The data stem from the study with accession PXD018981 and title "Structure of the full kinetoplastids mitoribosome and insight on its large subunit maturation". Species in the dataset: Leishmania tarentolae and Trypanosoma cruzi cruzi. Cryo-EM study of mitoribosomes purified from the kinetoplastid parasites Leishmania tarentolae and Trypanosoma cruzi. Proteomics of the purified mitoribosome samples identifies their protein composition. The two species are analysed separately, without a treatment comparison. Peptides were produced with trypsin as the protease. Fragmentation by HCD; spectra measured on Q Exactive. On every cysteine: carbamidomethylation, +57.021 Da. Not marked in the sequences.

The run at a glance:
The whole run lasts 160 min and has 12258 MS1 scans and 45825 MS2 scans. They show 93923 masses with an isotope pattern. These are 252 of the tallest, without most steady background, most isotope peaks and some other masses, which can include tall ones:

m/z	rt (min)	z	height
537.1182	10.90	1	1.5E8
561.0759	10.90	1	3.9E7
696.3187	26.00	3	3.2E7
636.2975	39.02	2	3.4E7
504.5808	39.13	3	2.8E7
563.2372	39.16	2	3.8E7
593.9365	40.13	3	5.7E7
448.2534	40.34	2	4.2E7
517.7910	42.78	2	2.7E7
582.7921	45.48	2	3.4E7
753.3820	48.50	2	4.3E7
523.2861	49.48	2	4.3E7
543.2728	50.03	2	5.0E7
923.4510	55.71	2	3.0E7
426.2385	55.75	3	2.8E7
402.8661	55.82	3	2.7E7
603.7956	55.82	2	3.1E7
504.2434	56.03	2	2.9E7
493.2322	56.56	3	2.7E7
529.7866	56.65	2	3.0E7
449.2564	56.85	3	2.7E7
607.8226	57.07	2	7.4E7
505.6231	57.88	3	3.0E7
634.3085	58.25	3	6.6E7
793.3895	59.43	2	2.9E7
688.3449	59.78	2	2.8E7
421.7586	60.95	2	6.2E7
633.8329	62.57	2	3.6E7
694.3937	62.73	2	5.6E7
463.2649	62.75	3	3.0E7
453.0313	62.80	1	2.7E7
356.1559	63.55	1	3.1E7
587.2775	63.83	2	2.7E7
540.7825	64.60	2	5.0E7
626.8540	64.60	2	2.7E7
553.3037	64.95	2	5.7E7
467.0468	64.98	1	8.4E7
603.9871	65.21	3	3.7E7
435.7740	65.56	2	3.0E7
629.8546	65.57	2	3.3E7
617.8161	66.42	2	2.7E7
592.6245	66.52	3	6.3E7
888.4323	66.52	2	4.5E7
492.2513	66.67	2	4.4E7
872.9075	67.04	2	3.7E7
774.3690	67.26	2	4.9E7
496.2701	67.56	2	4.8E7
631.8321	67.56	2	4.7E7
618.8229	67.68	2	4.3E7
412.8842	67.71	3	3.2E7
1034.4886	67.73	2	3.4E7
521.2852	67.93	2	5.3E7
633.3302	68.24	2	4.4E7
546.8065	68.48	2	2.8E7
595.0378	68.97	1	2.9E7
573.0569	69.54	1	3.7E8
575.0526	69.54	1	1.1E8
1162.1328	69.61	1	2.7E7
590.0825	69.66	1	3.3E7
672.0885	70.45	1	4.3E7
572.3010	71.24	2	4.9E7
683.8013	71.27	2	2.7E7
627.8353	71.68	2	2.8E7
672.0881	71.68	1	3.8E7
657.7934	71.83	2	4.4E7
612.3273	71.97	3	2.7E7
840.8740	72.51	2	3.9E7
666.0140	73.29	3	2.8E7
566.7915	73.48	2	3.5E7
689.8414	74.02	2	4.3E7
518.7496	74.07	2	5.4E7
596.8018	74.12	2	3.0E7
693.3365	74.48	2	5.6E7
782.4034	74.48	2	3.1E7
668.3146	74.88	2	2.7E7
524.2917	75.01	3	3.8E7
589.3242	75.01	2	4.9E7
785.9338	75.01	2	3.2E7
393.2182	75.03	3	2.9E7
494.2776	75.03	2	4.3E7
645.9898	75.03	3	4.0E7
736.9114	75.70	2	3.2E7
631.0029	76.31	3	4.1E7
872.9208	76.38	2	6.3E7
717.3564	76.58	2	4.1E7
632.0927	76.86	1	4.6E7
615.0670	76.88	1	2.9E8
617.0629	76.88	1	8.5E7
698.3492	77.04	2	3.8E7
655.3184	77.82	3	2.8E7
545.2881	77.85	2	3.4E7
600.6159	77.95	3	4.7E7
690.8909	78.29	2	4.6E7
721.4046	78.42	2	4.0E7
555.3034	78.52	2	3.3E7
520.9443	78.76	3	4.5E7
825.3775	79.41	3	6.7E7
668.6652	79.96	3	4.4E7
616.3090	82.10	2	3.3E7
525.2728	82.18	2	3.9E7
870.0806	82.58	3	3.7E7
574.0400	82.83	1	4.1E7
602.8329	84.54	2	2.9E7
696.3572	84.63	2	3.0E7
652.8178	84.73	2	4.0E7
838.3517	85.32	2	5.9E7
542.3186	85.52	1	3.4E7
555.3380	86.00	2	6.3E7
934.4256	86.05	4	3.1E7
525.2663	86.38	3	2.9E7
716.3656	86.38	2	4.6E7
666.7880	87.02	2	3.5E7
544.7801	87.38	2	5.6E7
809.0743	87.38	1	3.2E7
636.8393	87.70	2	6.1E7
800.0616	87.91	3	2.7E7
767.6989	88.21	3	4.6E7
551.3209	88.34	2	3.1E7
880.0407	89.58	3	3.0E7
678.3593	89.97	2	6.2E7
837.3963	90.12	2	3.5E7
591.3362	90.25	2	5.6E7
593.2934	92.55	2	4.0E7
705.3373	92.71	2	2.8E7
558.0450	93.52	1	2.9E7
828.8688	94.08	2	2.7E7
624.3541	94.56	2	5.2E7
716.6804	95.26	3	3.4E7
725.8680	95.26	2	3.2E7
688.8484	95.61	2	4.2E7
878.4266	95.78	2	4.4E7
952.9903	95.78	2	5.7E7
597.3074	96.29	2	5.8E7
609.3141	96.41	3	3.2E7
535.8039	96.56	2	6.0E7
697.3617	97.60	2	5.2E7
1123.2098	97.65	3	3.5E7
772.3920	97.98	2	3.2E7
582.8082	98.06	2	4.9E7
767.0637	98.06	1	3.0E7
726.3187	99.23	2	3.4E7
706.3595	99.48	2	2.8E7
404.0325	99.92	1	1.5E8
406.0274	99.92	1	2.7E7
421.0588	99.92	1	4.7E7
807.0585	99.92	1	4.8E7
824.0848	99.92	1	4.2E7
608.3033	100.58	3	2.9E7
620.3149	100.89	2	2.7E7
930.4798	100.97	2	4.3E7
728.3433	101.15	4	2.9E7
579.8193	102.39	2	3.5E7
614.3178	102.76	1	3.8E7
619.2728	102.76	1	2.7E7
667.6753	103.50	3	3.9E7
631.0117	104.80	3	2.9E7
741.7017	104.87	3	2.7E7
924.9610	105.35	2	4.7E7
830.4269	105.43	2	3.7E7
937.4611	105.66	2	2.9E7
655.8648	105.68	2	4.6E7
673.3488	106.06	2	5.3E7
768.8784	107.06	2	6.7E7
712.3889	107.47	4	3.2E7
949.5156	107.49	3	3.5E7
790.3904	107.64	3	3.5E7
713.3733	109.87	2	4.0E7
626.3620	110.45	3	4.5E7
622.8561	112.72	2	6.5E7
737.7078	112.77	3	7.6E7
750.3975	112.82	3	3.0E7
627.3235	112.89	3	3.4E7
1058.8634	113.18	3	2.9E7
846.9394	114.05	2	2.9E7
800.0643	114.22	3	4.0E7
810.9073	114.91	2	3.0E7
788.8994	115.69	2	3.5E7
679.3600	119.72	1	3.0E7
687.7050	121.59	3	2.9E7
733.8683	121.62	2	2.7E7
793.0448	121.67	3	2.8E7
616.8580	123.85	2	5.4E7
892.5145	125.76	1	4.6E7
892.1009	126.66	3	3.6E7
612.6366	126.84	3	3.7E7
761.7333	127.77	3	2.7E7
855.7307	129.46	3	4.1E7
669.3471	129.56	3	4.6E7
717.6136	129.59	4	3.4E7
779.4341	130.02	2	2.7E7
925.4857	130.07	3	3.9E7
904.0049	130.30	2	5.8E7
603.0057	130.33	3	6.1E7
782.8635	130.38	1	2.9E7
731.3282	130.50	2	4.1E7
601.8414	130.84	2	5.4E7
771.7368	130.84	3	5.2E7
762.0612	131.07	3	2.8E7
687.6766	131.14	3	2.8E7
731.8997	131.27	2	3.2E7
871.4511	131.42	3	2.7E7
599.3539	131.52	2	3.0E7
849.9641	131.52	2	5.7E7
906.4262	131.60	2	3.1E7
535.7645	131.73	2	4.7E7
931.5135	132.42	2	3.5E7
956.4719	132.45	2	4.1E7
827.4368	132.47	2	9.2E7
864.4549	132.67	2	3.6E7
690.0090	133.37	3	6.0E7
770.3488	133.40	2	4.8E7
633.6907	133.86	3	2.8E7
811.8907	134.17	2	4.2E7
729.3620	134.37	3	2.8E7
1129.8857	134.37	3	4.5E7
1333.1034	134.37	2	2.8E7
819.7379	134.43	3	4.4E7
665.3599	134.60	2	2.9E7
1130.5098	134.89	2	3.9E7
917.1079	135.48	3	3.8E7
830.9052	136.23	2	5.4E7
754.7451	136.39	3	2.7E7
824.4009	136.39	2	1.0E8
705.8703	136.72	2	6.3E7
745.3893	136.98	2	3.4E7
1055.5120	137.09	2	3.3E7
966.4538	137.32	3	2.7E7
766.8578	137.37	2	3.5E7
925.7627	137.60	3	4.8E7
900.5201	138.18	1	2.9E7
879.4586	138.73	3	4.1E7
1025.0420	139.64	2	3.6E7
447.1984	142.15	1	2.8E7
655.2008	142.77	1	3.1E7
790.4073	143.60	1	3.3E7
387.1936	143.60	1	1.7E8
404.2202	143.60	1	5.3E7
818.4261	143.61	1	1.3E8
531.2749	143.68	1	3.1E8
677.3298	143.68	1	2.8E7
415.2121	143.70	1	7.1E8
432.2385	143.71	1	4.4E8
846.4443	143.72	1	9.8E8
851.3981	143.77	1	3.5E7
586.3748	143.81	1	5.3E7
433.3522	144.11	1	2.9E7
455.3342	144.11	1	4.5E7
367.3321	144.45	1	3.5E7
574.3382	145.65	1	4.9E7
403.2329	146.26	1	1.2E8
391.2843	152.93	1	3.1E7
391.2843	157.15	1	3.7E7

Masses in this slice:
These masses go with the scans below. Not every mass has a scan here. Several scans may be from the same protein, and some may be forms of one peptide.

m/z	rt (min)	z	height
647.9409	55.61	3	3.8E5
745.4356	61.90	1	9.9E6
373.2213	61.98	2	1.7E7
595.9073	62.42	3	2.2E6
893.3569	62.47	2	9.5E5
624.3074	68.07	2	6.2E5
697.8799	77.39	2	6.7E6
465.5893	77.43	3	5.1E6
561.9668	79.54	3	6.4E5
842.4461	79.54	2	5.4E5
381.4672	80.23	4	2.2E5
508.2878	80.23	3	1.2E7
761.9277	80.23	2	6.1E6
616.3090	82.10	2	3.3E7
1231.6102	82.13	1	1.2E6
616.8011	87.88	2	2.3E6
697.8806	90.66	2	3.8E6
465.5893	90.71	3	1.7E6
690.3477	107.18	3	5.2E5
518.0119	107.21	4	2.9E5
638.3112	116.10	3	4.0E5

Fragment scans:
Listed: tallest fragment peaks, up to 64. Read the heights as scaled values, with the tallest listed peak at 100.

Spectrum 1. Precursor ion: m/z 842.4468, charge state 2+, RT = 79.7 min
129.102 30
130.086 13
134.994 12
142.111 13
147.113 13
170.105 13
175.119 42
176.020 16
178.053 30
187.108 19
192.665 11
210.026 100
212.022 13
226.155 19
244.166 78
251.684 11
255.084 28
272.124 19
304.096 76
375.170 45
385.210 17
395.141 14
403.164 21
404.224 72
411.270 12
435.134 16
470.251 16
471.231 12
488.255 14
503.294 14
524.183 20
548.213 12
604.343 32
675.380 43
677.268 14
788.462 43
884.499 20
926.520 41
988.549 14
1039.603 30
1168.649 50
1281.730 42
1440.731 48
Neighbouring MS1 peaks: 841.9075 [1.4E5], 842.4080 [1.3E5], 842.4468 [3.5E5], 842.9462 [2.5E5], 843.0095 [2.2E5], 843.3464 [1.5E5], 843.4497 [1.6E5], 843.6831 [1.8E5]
Sequence: MGDVLEINNARVQPK
Match confidence: very strong
Protein: DUF4460 domain-containing protein (LtaPh_2619800, A0A640KJ79)
Fragment assignments:
129.102	y1-H2O
130.086	y1-NH3
147.113	y1
226.155	y2-H2O
244.166	y2
272.124	internal GDV
304.096	b3
375.170	a4
385.210	internal GDVL
403.164	b4
926.520	y8
1039.603	y9
1168.649	y10
1281.730	y11
1440.731	b13

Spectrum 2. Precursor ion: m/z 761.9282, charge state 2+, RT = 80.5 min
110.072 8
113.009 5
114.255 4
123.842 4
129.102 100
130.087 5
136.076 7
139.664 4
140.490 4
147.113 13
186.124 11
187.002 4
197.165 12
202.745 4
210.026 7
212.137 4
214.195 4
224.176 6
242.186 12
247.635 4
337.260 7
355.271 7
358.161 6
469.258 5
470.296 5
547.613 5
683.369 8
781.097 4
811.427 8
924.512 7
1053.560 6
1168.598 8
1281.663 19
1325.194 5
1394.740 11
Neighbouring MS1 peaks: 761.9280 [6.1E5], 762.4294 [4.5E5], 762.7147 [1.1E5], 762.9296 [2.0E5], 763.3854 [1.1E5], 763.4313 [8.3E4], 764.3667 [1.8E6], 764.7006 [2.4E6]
Sequence: KLLDELQSTYGKK
Match confidence: very strong
Protein: DUF4460 domain-containing protein (LtaPh_2619800, A0A640KJ79)
Fragment assignments:
129.102	y1-H2O
130.087	y1-NH3
136.076	imm(Y)
147.113	y1
214.195	a2
224.176	b2-H2O
242.186	b2
337.260	b3-H2O
355.271	b3
358.161	internal LDE
470.296	b4
683.369	y6
811.427	y7
924.512	y8
1053.560	y9
1168.598	y10
1281.663	y11
1394.740	y12

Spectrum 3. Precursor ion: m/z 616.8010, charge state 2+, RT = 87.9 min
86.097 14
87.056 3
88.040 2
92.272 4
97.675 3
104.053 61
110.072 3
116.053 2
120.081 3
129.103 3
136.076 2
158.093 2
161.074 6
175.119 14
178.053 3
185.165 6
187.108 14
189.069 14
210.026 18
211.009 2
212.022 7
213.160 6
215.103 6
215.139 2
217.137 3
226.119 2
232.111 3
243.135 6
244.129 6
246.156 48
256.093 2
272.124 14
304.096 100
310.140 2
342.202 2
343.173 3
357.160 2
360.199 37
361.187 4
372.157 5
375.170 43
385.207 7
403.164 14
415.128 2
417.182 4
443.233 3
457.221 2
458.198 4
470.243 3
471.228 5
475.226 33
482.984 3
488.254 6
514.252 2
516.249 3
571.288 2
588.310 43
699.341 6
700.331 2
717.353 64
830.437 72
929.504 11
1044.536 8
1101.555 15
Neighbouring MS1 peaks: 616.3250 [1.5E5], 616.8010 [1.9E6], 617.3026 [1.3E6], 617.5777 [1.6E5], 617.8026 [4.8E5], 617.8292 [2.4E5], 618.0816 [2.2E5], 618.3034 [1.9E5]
Compared with scan 1, the neutral mass is about 451.29 Da lighter. Recurring here: scan 1's b3 and b4. Moved by the same mass: that scan's y8 to 475.226 (y4 here), y9 to 588.310 (y5 here), y10 to 717.353 (y6 here), y11 to 830.437 (y7 here).
Sequence: MGDVLEIN[Deamidated]NAR
Match confidence: weak
Runners-up: MGDVLEINN[Deamidated]AR (weak)
The peaks do not settle the modification site.
Protein: DUF4460 domain-containing protein (LtaPh_2619800, A0A640KJ79)
Fragment assignments (best match):
86.097	imm(L/I)
87.056	imm(N)
88.040	imm(D)
104.053	imm(M)
158.093	y1-NH3
161.074	a2
175.119	y1
185.165	internal VL-CO
187.108	internal DV-CO
189.069	b2
213.160	internal VL
215.103	internal DV
215.139	internal LE-CO
243.135	internal LE
246.156	y2
272.124	internal GDV
304.096	b3
342.202	internal VLE
343.173	y3-NH3
360.199	y3
375.170	a4
385.207	internal GDVL
403.164	b4
458.198	y4-NH3
475.226	y4
488.254	a5
514.252	y9-NH3^2
516.249	b5
571.288	y5-NH3
588.310	y5
699.341	y6-H2O
700.331	y6-NH3
717.353	y6
830.437	y7
929.504	y8
1044.536	y9
1101.555	y10

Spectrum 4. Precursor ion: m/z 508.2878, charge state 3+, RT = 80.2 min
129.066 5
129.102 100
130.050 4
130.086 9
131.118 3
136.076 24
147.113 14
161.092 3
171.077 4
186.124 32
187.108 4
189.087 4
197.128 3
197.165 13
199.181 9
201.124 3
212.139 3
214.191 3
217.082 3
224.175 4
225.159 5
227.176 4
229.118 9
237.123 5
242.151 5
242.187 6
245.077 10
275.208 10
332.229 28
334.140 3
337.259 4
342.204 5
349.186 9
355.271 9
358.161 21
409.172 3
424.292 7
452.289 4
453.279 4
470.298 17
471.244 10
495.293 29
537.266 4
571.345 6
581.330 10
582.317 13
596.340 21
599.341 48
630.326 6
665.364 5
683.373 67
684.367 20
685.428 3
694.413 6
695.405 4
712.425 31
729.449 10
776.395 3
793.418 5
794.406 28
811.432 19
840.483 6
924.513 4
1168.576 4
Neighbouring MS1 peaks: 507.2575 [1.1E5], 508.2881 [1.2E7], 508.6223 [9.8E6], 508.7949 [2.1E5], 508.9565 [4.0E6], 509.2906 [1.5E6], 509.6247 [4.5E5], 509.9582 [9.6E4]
Same neutral mass as scan 2, at another charge and at about the same time. The peaks in common include scan 2's b2, b3, b4, y1, y6, y7, y8 and y10.
Sequence: KLLDELQSTYGKK
Match confidence: very strong
Protein: DUF4460 domain-containing protein (LtaPh_2619800, A0A640KJ79)
Fragment assignments:
129.102	y1-H2O
130.086	y1-NH3
136.076	imm(Y)
147.113	y1
161.092	internal ST-CO
171.077	internal ST-H2O
186.124	internal GK
189.087	internal ST
199.181	internal LL-CO
201.124	internal LD-CO
214.191	a2
217.082	internal DE-CO
224.175	b2-H2O
225.159	b2-NH3
227.176	internal LL
229.118	internal LD
242.151	internal LQ
242.187	b2
245.077	internal DE
275.208	y2
332.229	y3
337.259	b3-H2O
342.204	internal LLD
349.186	internal YGK
355.271	b3
358.161	internal LDE
409.172	internal STYG
452.289	b4-H2O
470.298	b4
471.244	internal LLDE
495.293	y4
571.345	a5
581.330	b5-H2O
582.317	b5-NH3
596.340	y5
599.341	b5
665.364	y6-H2O
683.373	y6
694.413	b6-H2O
695.405	b6-NH3
712.425	b6
793.418	y7-H2O
794.406	y7-NH3
811.432	y7
840.483	b7
924.513	y8
1168.576	y10

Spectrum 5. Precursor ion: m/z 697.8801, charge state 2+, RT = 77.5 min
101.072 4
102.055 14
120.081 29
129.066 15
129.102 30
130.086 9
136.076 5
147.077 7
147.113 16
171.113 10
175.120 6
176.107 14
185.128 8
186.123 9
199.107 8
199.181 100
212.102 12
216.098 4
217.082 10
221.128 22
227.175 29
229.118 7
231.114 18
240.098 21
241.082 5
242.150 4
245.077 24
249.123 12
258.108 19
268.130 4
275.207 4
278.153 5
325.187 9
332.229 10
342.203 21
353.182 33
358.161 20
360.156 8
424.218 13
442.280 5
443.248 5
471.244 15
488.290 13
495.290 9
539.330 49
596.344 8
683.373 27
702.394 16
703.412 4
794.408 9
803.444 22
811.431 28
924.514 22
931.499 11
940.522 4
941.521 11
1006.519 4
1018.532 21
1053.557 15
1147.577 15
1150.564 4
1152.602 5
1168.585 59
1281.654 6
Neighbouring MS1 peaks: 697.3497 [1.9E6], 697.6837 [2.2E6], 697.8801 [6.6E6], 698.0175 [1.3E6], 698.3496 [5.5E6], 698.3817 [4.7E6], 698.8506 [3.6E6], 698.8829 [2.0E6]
Compared with scan 4, this peptide measures about 128.10 Da lighter. The peaks in common include scan 4's y2, y3, y4, y5, y6, y7, y8 and y10. Shifted by that mass: that scan's b3 to 227.175 (b2 here), b4 to 342.203 (b3 here), b5 to 471.244 (b4 here).
Sequence: LLDELQSTYGKK
Match confidence: very strong
Protein: DUF4460 domain-containing protein (LtaPh_2619800, A0A640KJ79)
Fragment assignments:
101.072	imm(Q)
102.055	imm(E)
129.102	y1-H2O
130.086	y1-NH3
136.076	imm(Y)
147.113	y1
186.123	internal GK
199.181	a2
216.098	internal QS
217.082	internal DE-CO
227.175	b2
229.118	internal LD
242.150	internal LQ
245.077	internal DE
275.207	y2
332.229	y3
342.203	b3
358.161	internal LDE
443.248	a4
471.244	b4
495.290	y4
596.344	y5
683.373	y6
794.408	y7-NH3
811.431	y7
924.514	y8
1053.557	y9
1150.564	y10-H2O
1168.585	y10
Apparently also in the isolation window: FTESQTYPGPIR/2 at m/z 698.35, with y1 175.120, b2 249.123, y4 442.280, y5 539.330, y6 702.394, y7 803.444, y8 931.499, y9 1018.532, y10 1147.577

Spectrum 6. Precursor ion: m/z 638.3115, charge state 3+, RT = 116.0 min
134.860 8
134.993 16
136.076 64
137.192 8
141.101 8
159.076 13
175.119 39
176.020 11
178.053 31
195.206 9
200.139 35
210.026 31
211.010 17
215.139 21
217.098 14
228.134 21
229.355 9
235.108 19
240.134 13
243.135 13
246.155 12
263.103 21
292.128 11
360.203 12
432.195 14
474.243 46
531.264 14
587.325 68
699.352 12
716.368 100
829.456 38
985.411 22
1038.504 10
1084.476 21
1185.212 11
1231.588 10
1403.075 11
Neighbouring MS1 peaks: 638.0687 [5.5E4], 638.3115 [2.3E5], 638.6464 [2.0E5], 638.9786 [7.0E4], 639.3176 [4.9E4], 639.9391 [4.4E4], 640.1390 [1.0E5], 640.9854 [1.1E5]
Sequence: FDYQKMGDVLEINNAR
Match confidence: very strong
Protein: DUF4460 domain-containing protein (LtaPh_2619800, A0A640KJ79)
Fragment assignments:
136.076	imm(Y)
175.119	y1
200.139	internal IN-CO
215.139	internal LE-CO
228.134	internal IN
235.108	a2
243.135	internal LE
246.155	y2
263.103	b2
292.128	internal YQ
360.203	y3
474.243	y4
587.325	y5
699.352	y6-NH3
716.368	y6
829.456	y7
985.411	b8
1084.476	b9

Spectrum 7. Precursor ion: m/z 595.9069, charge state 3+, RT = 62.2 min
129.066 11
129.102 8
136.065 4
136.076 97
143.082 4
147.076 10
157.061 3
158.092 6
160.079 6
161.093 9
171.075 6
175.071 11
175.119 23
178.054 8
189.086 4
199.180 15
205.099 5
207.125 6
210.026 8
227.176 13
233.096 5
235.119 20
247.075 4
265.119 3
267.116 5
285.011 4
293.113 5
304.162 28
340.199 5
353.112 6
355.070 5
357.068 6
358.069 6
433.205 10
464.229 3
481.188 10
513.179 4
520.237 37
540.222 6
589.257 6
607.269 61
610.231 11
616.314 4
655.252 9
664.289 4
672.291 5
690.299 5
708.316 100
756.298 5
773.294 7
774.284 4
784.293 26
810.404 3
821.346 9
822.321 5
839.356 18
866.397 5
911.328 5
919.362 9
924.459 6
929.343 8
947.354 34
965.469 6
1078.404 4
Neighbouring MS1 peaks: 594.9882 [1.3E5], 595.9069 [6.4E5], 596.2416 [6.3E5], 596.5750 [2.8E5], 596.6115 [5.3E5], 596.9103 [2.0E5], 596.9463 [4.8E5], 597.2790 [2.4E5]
Sequence: SSPHMDEYMTSSEER
Match confidence: very strong
Protein: DUF4460 domain-containing protein (LtaPh_2619800, A0A640KJ79)
Fragment assignments:
136.076	imm(Y)
147.076	a2
157.061	b2-H2O
158.092	y1-NH3
161.093	internal TS-CO
171.075	internal TS-H2O
175.071	b2
175.119	y1
189.086	internal TS
205.099	internal MT-CO
207.125	internal PH-CO
233.096	internal MT
235.119	internal PH
247.075	internal MD
265.119	internal EY-CO
293.113	internal EY
304.162	y2
433.205	y3
481.188	internal PHMD
513.179	internal HMDE
520.237	y4
540.222	b5
589.257	y5-H2O
607.269	y5
610.231	internal PHMDE
655.252	b6
690.299	y6-H2O
708.316	y6
756.298	a7
773.294	internal PHMDEY
784.293	b7
821.346	y7-H2O
839.356	y7
919.362	a8
929.343	b8-H2O
947.354	b8
1078.404	b9

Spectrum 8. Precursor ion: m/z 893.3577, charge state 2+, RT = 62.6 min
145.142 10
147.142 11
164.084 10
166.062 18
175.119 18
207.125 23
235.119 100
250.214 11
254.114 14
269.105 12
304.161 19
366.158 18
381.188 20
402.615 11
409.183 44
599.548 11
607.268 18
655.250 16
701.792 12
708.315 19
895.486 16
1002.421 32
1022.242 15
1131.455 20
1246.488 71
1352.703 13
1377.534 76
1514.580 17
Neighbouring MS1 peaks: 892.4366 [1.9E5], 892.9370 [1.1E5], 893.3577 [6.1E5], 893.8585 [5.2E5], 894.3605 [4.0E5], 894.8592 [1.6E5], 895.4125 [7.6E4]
Same neutral mass as scan 7, at another charge and at about the same time. Shared peaks include scan 7's b6, y1, y2, y5 and y6.
Sequence: SSPHMDEYMTSSEER
Match confidence: very strong
Protein: DUF4460 domain-containing protein (LtaPh_2619800, A0A640KJ79)
Fragment assignments:
175.119	y1
207.125	internal PH-CO
235.119	internal PH
254.114	b3-H2O
269.105	internal HM
304.161	y2
366.158	internal PHM
381.188	a4
409.183	b4
607.268	y5
655.250	b6
708.315	y6
1002.421	y8
1131.455	y9
1246.488	y10
1377.534	y11
1514.580	y12

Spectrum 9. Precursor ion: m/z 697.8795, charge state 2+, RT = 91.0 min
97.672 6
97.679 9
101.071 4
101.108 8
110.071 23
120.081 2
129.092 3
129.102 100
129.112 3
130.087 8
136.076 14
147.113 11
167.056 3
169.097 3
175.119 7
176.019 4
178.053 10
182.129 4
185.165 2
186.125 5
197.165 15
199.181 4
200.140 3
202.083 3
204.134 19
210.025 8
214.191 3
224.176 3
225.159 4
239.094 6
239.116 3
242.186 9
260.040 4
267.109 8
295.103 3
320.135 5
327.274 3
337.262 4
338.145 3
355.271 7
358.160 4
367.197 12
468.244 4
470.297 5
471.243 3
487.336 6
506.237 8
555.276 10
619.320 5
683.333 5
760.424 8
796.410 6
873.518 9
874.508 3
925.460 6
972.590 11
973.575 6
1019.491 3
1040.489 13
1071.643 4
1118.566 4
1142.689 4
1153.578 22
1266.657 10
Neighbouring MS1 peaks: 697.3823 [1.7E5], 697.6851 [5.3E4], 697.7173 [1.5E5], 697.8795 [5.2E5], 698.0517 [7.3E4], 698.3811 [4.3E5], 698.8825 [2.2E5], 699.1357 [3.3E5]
Compared with scan 4, this peptide measures about 128.10 Da lighter. Recurring here: scan 4's b2, b3, b4 and y1. Moved by the same mass: that scan's y3 to 204.134 (y2 here), y4 to 367.197 (y3 here), y5 to 468.244 (y4 here), y6 to 555.276 (y5 here), y7 to 683.333 (y6 here).
Sequence: KLLDELQSTYGK
Match confidence: very strong
Protein: DUF4460 domain-containing protein (LtaPh_2619800, A0A640KJ79)
Fragment assignments:
101.071	imm(Q)
101.108	a1
129.102	y1-H2O
130.087	y1-NH3
136.076	imm(Y)
147.113	y1
186.125	y2-H2O
204.134	y2
214.191	a2
224.176	b2-H2O
225.159	b2-NH3
242.186	b2
327.274	a3
337.262	b3-H2O
355.271	b3
358.160	internal LDE
367.197	y3
468.244	y4
470.297	b4
471.243	internal LLDE
555.276	y5
683.333	y6
925.460	y8
1040.489	y9
1153.578	y10
1266.657	y11
Apparently also in the isolation window: HEAPALQNSAVVLSADKLAR/3 at m/z 697.38, with y1 175.119, b2 267.109, b3 338.145, y4 487.336, b5 506.237, b6 619.320, y8 873.518, b10 1019.491, b11 1118.566, y11 1142.689

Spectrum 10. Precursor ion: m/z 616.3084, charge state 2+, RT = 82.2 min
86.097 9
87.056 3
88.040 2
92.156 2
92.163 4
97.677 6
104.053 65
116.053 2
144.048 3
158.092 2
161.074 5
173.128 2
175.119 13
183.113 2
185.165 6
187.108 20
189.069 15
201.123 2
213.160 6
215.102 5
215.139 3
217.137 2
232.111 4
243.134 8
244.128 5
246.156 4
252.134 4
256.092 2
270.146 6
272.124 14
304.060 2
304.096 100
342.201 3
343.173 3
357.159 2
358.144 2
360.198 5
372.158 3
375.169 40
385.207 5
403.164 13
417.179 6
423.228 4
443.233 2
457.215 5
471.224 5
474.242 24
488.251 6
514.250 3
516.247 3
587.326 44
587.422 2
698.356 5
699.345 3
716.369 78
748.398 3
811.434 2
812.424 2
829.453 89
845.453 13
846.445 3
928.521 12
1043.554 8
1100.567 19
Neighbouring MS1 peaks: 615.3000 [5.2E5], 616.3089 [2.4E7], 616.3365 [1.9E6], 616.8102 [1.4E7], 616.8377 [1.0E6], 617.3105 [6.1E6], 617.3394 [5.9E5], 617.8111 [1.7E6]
Compared with scan 1, this peptide measures about 452.28 Da lighter. The peaks in common include that scan's b3 and b4. Moved by the same mass: that scan's y8 to 474.242 (y4 here), y9 to 587.326 (y5 here), y10 to 716.369 (y6 here), y11 to 829.453 (y7 here).
Sequence: MGDVLEINNAR
Match confidence: very strong
Protein: DUF4460 domain-containing protein (LtaPh_2619800, A0A640KJ79)
Fragment assignments:
86.097	imm(L/I)
87.056	imm(N)
88.040	imm(D)
104.053	imm(M)
158.092	y1-NH3
161.074	a2
175.119	y1
185.165	internal VL-CO
187.108	internal DV-CO
189.069	b2
213.160	internal VL
215.102	internal DV
215.139	internal LE-CO
243.134	internal LE
246.156	y2
272.124	internal GDV
304.096	b3
342.201	internal VLE
343.173	y3-NH3
360.198	y3
375.169	a4
385.207	internal GDVL
403.164	b4
457.215	y4-NH3
474.242	y4
488.251	a5
516.247	b5
587.326	y5
698.356	y6-H2O
699.345	y6-NH3
716.369	y6
811.434	y7-H2O
812.424	y7-NH3
829.453	y7
928.521	y8
1043.554	y9
1100.567	y10

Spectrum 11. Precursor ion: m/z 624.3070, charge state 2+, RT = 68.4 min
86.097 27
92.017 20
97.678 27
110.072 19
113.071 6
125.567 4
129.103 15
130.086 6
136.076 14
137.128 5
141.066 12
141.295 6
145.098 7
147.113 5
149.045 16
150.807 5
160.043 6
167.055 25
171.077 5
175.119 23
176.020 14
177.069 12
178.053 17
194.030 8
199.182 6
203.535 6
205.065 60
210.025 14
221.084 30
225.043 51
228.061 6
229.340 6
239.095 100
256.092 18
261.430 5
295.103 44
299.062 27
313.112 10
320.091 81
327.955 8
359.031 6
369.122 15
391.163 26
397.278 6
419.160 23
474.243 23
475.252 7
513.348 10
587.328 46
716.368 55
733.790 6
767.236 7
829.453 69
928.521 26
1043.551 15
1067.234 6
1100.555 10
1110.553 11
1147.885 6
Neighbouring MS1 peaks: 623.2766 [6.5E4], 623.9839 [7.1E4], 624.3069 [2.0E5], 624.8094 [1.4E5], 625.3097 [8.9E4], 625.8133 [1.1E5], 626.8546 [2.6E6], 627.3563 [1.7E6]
Compared with scan 10, this peptide measures about 16.00 Da heavier. Recurring here: that scan's y1, y4, y5, y6, y7, y8 and y9. Shifted by that mass: scan 10's b2 to 205.065, b3 to 320.091, b4 to 419.160.
Sequence: M[Oxidation]GDVLEINNAR
Match confidence: very strong
Protein: DUF4460 domain-containing protein (LtaPh_2619800, A0A640KJ79)
Fragment assignments:
86.097	imm(L/I)
141.066	b2-CH4SO
175.119	y1
177.069	a2
205.065	b2
256.092	b3-CH4SO
320.091	b3
391.163	a4
419.160	b4
474.243	y4
587.328	y5
716.368	y6
829.453	y7
928.521	y8
1043.551	y9

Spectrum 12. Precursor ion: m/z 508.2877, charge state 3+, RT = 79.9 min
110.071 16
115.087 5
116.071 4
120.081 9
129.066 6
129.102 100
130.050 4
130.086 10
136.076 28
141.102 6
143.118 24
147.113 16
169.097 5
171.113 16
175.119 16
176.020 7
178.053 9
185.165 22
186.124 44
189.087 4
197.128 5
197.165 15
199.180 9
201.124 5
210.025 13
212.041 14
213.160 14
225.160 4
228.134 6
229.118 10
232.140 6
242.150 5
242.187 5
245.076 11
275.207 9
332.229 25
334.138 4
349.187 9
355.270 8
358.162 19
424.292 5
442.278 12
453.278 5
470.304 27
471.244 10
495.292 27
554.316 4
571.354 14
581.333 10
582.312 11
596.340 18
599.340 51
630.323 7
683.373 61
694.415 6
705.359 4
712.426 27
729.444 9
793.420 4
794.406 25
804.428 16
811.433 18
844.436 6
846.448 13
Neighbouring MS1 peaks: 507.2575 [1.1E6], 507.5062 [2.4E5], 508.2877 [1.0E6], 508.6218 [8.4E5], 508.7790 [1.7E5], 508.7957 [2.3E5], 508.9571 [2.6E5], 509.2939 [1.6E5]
Same precursor as scan 4 and at about the same time. Recurring here: that scan's b6, y1, y2, y3, y4, y5, y6 and y7.
Sequence: KLLDELQSTYGKK
Match confidence: very strong
Protein: DUF4460 domain-containing protein (LtaPh_2619800, A0A640KJ79)
Fragment assignments:
129.102	y1-H2O
130.086	y1-NH3
136.076	imm(Y)
147.113	y1
186.124	internal GK
189.087	internal ST
201.124	internal LD-CO
225.160	b2-NH3
229.118	internal LD
242.150	internal LQ
242.187	b2
245.076	internal DE
275.207	y2
332.229	y3
349.187	internal YGK
355.270	b3
358.162	internal LDE
471.244	internal LLDE
495.292	y4
581.333	b5-H2O
582.312	b5-NH3
596.340	y5
599.340	b5
683.373	y6
694.415	b6-H2O
712.426	b6
793.420	y7-H2O
794.406	y7-NH3
811.433	y7

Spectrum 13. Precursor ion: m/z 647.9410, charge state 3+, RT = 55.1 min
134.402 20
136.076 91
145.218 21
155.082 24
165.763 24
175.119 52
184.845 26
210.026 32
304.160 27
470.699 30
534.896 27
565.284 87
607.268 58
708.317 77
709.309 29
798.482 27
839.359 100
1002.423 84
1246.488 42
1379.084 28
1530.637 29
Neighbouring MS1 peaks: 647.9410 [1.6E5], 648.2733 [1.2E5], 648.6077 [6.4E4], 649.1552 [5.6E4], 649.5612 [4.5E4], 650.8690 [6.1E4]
Relative to scan 8, this peptide measures about 156.10 Da heavier. Shared peaks include scan 8's y1, y2, y5, y6, y8 and y10. Shifted by that mass: scan 8's b4 to 565.284 (b5 here).
Sequence: RSSPHMDEYMTSSEER
Match confidence: very strong
Protein: DUF4460 domain-containing protein (LtaPh_2619800, A0A640KJ79)
Fragment assignments:
136.076	imm(Y)
175.119	y1
304.160	y2
470.699	b8^2
565.284	b5
607.268	y5
708.317	y6
839.359	y7
1002.423	y8
1246.488	y10

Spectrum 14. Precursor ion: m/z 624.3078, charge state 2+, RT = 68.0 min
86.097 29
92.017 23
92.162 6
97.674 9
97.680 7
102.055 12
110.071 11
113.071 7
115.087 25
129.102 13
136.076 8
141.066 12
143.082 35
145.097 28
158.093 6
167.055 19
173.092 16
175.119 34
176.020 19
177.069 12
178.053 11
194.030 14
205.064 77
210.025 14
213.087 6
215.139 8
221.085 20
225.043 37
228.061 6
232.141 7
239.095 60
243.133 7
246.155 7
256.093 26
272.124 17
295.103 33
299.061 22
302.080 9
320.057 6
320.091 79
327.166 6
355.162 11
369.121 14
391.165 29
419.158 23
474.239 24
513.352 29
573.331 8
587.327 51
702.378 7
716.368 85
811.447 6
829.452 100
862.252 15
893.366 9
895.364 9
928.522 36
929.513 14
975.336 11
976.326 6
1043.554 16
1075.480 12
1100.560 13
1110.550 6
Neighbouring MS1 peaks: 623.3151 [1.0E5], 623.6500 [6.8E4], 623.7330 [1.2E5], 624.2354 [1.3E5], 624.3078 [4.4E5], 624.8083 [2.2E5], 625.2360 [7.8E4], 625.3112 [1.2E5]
Same precursor as scan 11 and at about the same time. The peaks in common include scan 11's b4, y1, y4, y5, y6, y7, y8 and y9.
Sequence: M[Oxidation]GDVLEINNAR
Match confidence: very strong
Protein: DUF4460 domain-containing protein (LtaPh_2619800, A0A640KJ79)
Fragment assignments:
86.097	imm(L/I)
102.055	imm(E)
141.066	b2-CH4SO
158.093	y1-NH3
175.119	y1
177.069	a2
205.064	b2
215.139	internal LE-CO
243.133	internal LE
246.155	y2
256.093	b3-CH4SO
272.124	internal GDV
302.080	b3-H2O
320.091	b3
355.162	b4-CH4SO
391.165	a4
419.158	b4
474.239	y4
587.327	y5
716.368	y6
811.447	y7-H2O
829.452	y7
928.522	y8
1043.554	y9
1100.560	y10

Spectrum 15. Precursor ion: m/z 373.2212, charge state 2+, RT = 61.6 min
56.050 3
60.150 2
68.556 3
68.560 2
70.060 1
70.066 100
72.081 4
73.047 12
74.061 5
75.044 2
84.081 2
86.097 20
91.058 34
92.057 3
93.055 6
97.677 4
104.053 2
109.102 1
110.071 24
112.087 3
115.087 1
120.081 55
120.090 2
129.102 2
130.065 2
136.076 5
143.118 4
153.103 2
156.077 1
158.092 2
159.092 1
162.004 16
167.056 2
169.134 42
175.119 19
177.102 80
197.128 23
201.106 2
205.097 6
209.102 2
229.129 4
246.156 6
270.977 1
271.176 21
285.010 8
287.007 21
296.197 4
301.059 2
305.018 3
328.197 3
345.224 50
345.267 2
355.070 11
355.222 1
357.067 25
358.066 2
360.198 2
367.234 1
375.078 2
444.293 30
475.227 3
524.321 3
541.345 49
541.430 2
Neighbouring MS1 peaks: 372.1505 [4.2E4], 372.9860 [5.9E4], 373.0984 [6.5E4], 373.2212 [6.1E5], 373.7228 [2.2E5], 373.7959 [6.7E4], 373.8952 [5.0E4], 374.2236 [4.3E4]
Sequence: GFPVVAR
Match confidence: very strong
Protein: DUF4460 domain-containing protein (LtaPh_2619800, A0A640KJ79)
Fragment assignments:
70.066	imm(P)
72.081	imm(V)
112.087	imm(R-NH3)
120.081	imm(F)
158.092	y1-NH3
169.134	internal PV-CO
175.119	y1
177.102	a2
197.128	internal PV
205.097	b2
229.129	y2-NH3
246.156	y2
271.176	y5^2
296.197	internal PVV
328.197	y3-NH3
345.224	y3
367.234	internal PVVA
444.293	y4
524.321	y5-NH3
541.345	y5

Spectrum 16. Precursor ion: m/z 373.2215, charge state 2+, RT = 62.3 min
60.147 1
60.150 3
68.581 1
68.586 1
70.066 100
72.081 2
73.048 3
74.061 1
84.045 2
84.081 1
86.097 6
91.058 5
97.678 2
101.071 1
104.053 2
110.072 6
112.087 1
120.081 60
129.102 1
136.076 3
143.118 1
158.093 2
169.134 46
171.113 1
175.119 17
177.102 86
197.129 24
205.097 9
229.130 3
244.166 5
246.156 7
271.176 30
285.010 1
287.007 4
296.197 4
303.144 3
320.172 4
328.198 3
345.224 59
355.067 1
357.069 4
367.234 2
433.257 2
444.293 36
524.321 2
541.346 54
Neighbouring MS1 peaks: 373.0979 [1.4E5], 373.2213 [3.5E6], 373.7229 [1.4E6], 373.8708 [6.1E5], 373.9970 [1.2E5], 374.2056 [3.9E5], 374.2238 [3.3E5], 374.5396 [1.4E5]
The same precursor as scan 15. The peaks in common include scan 15's b2, y1, y2, y3, y4, y5 and y5^2.
Sequence: GFPVVAR
Match confidence: very strong
Protein: DUF4460 domain-containing protein (LtaPh_2619800, A0A640KJ79)
Fragment assignments:
70.066	imm(P)
72.081	imm(V)
112.087	imm(R-NH3)
120.081	imm(F)
143.118	internal VA-CO
158.093	y1-NH3
169.134	internal PV-CO
171.113	internal VA
175.119	y1
177.102	a2
197.129	internal PV
205.097	b2
229.130	y2-NH3
246.156	y2
271.176	y5^2
296.197	internal PVV
328.198	y3-NH3
345.224	y3
367.234	internal PVVA
444.293	y4
524.321	y5-NH3
541.346	y5

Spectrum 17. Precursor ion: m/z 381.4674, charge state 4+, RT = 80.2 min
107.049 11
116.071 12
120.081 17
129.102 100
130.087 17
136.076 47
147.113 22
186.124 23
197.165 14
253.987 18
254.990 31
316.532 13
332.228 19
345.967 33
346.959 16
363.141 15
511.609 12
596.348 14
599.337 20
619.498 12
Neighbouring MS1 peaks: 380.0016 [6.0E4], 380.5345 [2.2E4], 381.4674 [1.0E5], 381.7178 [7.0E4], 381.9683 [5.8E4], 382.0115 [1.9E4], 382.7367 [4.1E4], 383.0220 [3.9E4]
The same neutral mass as scan 12, at another charge and at about the same time. Shared peaks include that scan's b5, y1, y3 and y5.
Sequence: KLLDELQSTYGKK
Match confidence: strong
Protein: DUF4460 domain-containing protein (LtaPh_2619800, A0A640KJ79)
Fragment assignments:
129.102	y1-H2O
130.087	y1-NH3
136.076	imm(Y)
147.113	y1
332.228	y3
596.348	y5
599.337	b5

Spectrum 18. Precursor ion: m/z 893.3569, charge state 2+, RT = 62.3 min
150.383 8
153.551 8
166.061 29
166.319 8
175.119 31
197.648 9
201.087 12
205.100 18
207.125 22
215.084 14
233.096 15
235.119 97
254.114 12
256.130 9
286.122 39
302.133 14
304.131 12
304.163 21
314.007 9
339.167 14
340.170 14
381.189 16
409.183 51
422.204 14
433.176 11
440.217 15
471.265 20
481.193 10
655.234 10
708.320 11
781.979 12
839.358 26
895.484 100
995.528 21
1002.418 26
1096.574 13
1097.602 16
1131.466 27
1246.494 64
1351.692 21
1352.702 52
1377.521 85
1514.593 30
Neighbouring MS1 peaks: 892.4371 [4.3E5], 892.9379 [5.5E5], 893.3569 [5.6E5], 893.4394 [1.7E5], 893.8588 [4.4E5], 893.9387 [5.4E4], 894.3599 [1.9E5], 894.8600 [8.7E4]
The same neutral mass as scan 7, at another charge and at about the same time. Recurring here: that scan's y1, y2, y6 and y7.
Sequence: SSPHMDEYMTSSEER
Match confidence: very strong
Protein: DUF4460 domain-containing protein (LtaPh_2619800, A0A640KJ79)
Fragment assignments:
175.119	y1
254.114	b3-H2O
304.163	y2
381.189	a4
409.183	b4
708.320	y6
839.358	y7
1002.418	y8
1131.466	y9
1246.494	y10
1377.521	y11
1514.593	y12
Apparently also in the isolation window: MTAEPSATTPPSAAPGAAR/2 at m/z 892.44, with b2 233.096, b3 304.131, b4 433.176, y5 471.265, y11 995.528, y12 1096.574, y15 1351.692

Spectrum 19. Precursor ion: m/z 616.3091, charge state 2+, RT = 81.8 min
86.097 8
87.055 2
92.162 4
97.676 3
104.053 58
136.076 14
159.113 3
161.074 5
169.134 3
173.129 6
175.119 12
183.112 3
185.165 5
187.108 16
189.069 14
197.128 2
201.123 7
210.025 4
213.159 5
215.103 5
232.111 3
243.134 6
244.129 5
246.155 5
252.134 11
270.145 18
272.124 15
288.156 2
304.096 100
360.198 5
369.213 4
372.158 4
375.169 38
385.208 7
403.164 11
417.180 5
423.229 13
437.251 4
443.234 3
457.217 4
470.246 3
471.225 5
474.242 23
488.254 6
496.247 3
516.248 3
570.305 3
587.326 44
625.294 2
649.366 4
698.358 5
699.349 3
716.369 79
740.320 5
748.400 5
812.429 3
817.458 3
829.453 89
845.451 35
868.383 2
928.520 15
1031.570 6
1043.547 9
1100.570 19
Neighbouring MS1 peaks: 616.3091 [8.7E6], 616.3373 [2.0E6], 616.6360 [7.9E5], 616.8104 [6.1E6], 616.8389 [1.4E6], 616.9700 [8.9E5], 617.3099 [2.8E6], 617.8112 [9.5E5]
Same precursor as scan 10 and at about the same time. Shared peaks include that scan's y3, y4, y5, y6, y7, y8, y9 and y10.
Sequence: MGDVLEINNAR
Match confidence: very strong
Protein: DUF4460 domain-containing protein (LtaPh_2619800, A0A640KJ79)
Fragment assignments:
86.097	imm(L/I)
87.055	imm(N)
104.053	imm(M)
161.074	a2
175.119	y1
185.165	internal VL-CO
187.108	internal DV-CO
189.069	b2
213.159	internal VL
215.103	internal DV
243.134	internal LE
246.155	y2
272.124	internal GDV
304.096	b3
360.198	y3
375.169	a4
385.208	internal GDVL
403.164	b4
457.217	y4-NH3
474.242	y4
488.254	a5
516.248	b5
570.305	y5-NH3
587.326	y5
698.358	y6-H2O
716.369	y6
812.429	y7-NH3
829.453	y7
928.520	y8
1043.547	y9
1100.570	y10
Apparently also in the isolation window: VPPVAGAGPAYQDEYGTR/3 at m/z 616.64, with b2 197.128, y5 625.294, b8 649.366, y6 740.320, b10 817.458, y7 868.383

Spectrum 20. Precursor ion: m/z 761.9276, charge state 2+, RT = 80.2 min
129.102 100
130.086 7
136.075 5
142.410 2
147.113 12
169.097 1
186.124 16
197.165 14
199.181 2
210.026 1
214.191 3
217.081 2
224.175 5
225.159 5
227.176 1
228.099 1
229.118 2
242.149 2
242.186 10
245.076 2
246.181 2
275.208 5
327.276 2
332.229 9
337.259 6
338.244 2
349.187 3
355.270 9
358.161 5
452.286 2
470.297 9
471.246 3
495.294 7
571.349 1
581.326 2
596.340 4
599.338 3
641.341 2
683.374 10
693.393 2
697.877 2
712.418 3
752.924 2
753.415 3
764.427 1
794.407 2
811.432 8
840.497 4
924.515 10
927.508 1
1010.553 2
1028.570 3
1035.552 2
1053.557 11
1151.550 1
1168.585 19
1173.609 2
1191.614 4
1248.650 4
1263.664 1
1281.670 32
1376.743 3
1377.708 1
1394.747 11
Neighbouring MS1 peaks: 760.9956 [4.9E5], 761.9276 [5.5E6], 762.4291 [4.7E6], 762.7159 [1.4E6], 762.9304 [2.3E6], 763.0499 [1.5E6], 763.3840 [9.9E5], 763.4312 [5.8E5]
Same neutral mass as scan 17, at another charge and at about the same time. The peaks in common include that scan's b5, y1, y3 and y5.
Sequence: KLLDELQSTYGKK
Match confidence: very strong
Protein: DUF4460 domain-containing protein (LtaPh_2619800, A0A640KJ79)
Fragment assignments:
129.102	y1-H2O
130.086	y1-NH3
136.075	imm(Y)
147.113	y1
186.124	internal GK
199.181	internal LL-CO
214.191	a2
217.081	internal DE-CO
224.175	b2-H2O
225.159	b2-NH3
227.176	internal LL
229.118	internal LD
242.149	internal LQ
242.186	b2
245.076	internal DE
275.208	y2
327.276	a3
332.229	y3
337.259	b3-H2O
338.244	b3-NH3
349.187	internal YGK
355.270	b3
358.161	internal LDE
452.286	b4-H2O
470.297	b4
471.246	internal LLDE
495.294	y4
571.349	a5
581.326	b5-H2O
596.340	y5
599.338	b5
641.341	y11^2
683.374	y6
697.877	y12^2
712.418	b6
752.924	precursor-H2O^2
753.415	precursor-NH3^2
794.407	y7-NH3
811.432	y7
924.515	y8
927.508	b8
1010.553	b9-H2O
1028.570	b9
1035.552	y9-H2O
1053.557	y9
1151.550	y10-NH3
1168.585	y10
1173.609	b10-H2O
1248.650	b11
1263.664	y11-H2O
1281.670	y11
1376.743	b12
1394.747	y12

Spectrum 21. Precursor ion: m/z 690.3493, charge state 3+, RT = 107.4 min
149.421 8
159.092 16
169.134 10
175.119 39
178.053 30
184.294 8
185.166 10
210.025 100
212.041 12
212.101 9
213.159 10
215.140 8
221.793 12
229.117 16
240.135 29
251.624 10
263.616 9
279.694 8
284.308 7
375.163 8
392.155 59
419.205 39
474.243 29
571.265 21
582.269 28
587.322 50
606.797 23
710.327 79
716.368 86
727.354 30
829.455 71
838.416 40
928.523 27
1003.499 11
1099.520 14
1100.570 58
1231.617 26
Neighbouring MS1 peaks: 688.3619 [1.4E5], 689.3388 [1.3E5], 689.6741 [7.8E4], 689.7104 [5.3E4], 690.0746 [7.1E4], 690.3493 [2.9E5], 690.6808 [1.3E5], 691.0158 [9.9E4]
Compared with scan 6, this peptide measures about 156.11 Da heavier. Recurring here: that scan's y1, y4, y5, y6 and y7. Shifted by that mass: scan 6's b2 to 419.205 (b3 here).
Sequence: RFDYQKMGDVLEINNAR
Match confidence: very strong
Protein: DUF4460 domain-containing protein (LtaPh_2619800, A0A640KJ79)
Fragment assignments:
175.119	y1
185.166	internal VL-CO
213.159	internal VL
419.205	b3
474.243	y4
571.265	b9^2
582.269	b4
587.322	y5
710.327	b5
716.368	y6
829.455	y7
838.416	b6
928.523	y8
1100.570	y10
1231.617	y11

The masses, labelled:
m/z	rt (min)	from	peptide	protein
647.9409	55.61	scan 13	RSSPHMDEYMTSSEER	DUF4460 domain-containing protein (A0A640KJ79)
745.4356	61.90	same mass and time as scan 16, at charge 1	GFPVVAR	DUF4460 domain-containing protein (A0A640KJ79)
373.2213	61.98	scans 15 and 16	GFPVVAR	DUF4460 domain-containing protein (A0A640KJ79)
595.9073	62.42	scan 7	SSPHMDEYMTSSEER	DUF4460 domain-containing protein (A0A640KJ79)
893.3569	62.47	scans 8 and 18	SSPHMDEYMTSSEER	DUF4460 domain-containing protein (A0A640KJ79)
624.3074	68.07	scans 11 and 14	M[Oxidation]GDVLEINNAR	DUF4460 domain-containing protein (A0A640KJ79)
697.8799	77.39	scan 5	LLDELQSTYGKK	DUF4460 domain-containing protein (A0A640KJ79)
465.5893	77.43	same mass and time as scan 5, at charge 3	LLDELQSTYGKK	DUF4460 domain-containing protein (A0A640KJ79)
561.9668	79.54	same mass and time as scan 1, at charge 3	MGDVLEINNARVQPK	DUF4460 domain-containing protein (A0A640KJ79)
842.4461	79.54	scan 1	MGDVLEINNARVQPK	DUF4460 domain-containing protein (A0A640KJ79)
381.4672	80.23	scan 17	KLLDELQSTYGKK	DUF4460 domain-containing protein (A0A640KJ79)
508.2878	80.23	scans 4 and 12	KLLDELQSTYGKK	DUF4460 domain-containing protein (A0A640KJ79)
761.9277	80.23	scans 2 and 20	KLLDELQSTYGKK	DUF4460 domain-containing protein (A0A640KJ79)
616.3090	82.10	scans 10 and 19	MGDVLEINNAR	DUF4460 domain-containing protein (A0A640KJ79)
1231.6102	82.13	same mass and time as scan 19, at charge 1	MGDVLEINNAR	DUF4460 domain-containing protein (A0A640KJ79)
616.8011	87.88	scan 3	MGDVLEIN[Deamidated]NAR (site uncertain)	DUF4460 domain-containing protein (A0A640KJ79)
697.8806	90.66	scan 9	KLLDELQSTYGK	DUF4460 domain-containing protein (A0A640KJ79)
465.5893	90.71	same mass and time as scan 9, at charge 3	KLLDELQSTYGK	DUF4460 domain-containing protein (A0A640KJ79)
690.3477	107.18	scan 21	RFDYQKMGDVLEINNAR	DUF4460 domain-containing protein (A0A640KJ79)
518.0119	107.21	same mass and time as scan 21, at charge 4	RFDYQKMGDVLEINNAR	DUF4460 domain-containing protein (A0A640KJ79)
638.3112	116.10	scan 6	FDYQKMGDVLEINNAR	DUF4460 domain-containing protein (A0A640KJ79)

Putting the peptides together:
- Scans 1, 2, 3, 4, 5, 6, 7, 8, 9, 10, 11, 12, 13, 14, 15, 16, 17, 18, 19, 20 and 21: 10 peptides of DUF4460 domain-containing protein (LtaPh_2619800, A0A640KJ79). These scans cover residues 609-624, 690-702 and 705-732 of its 739 residues.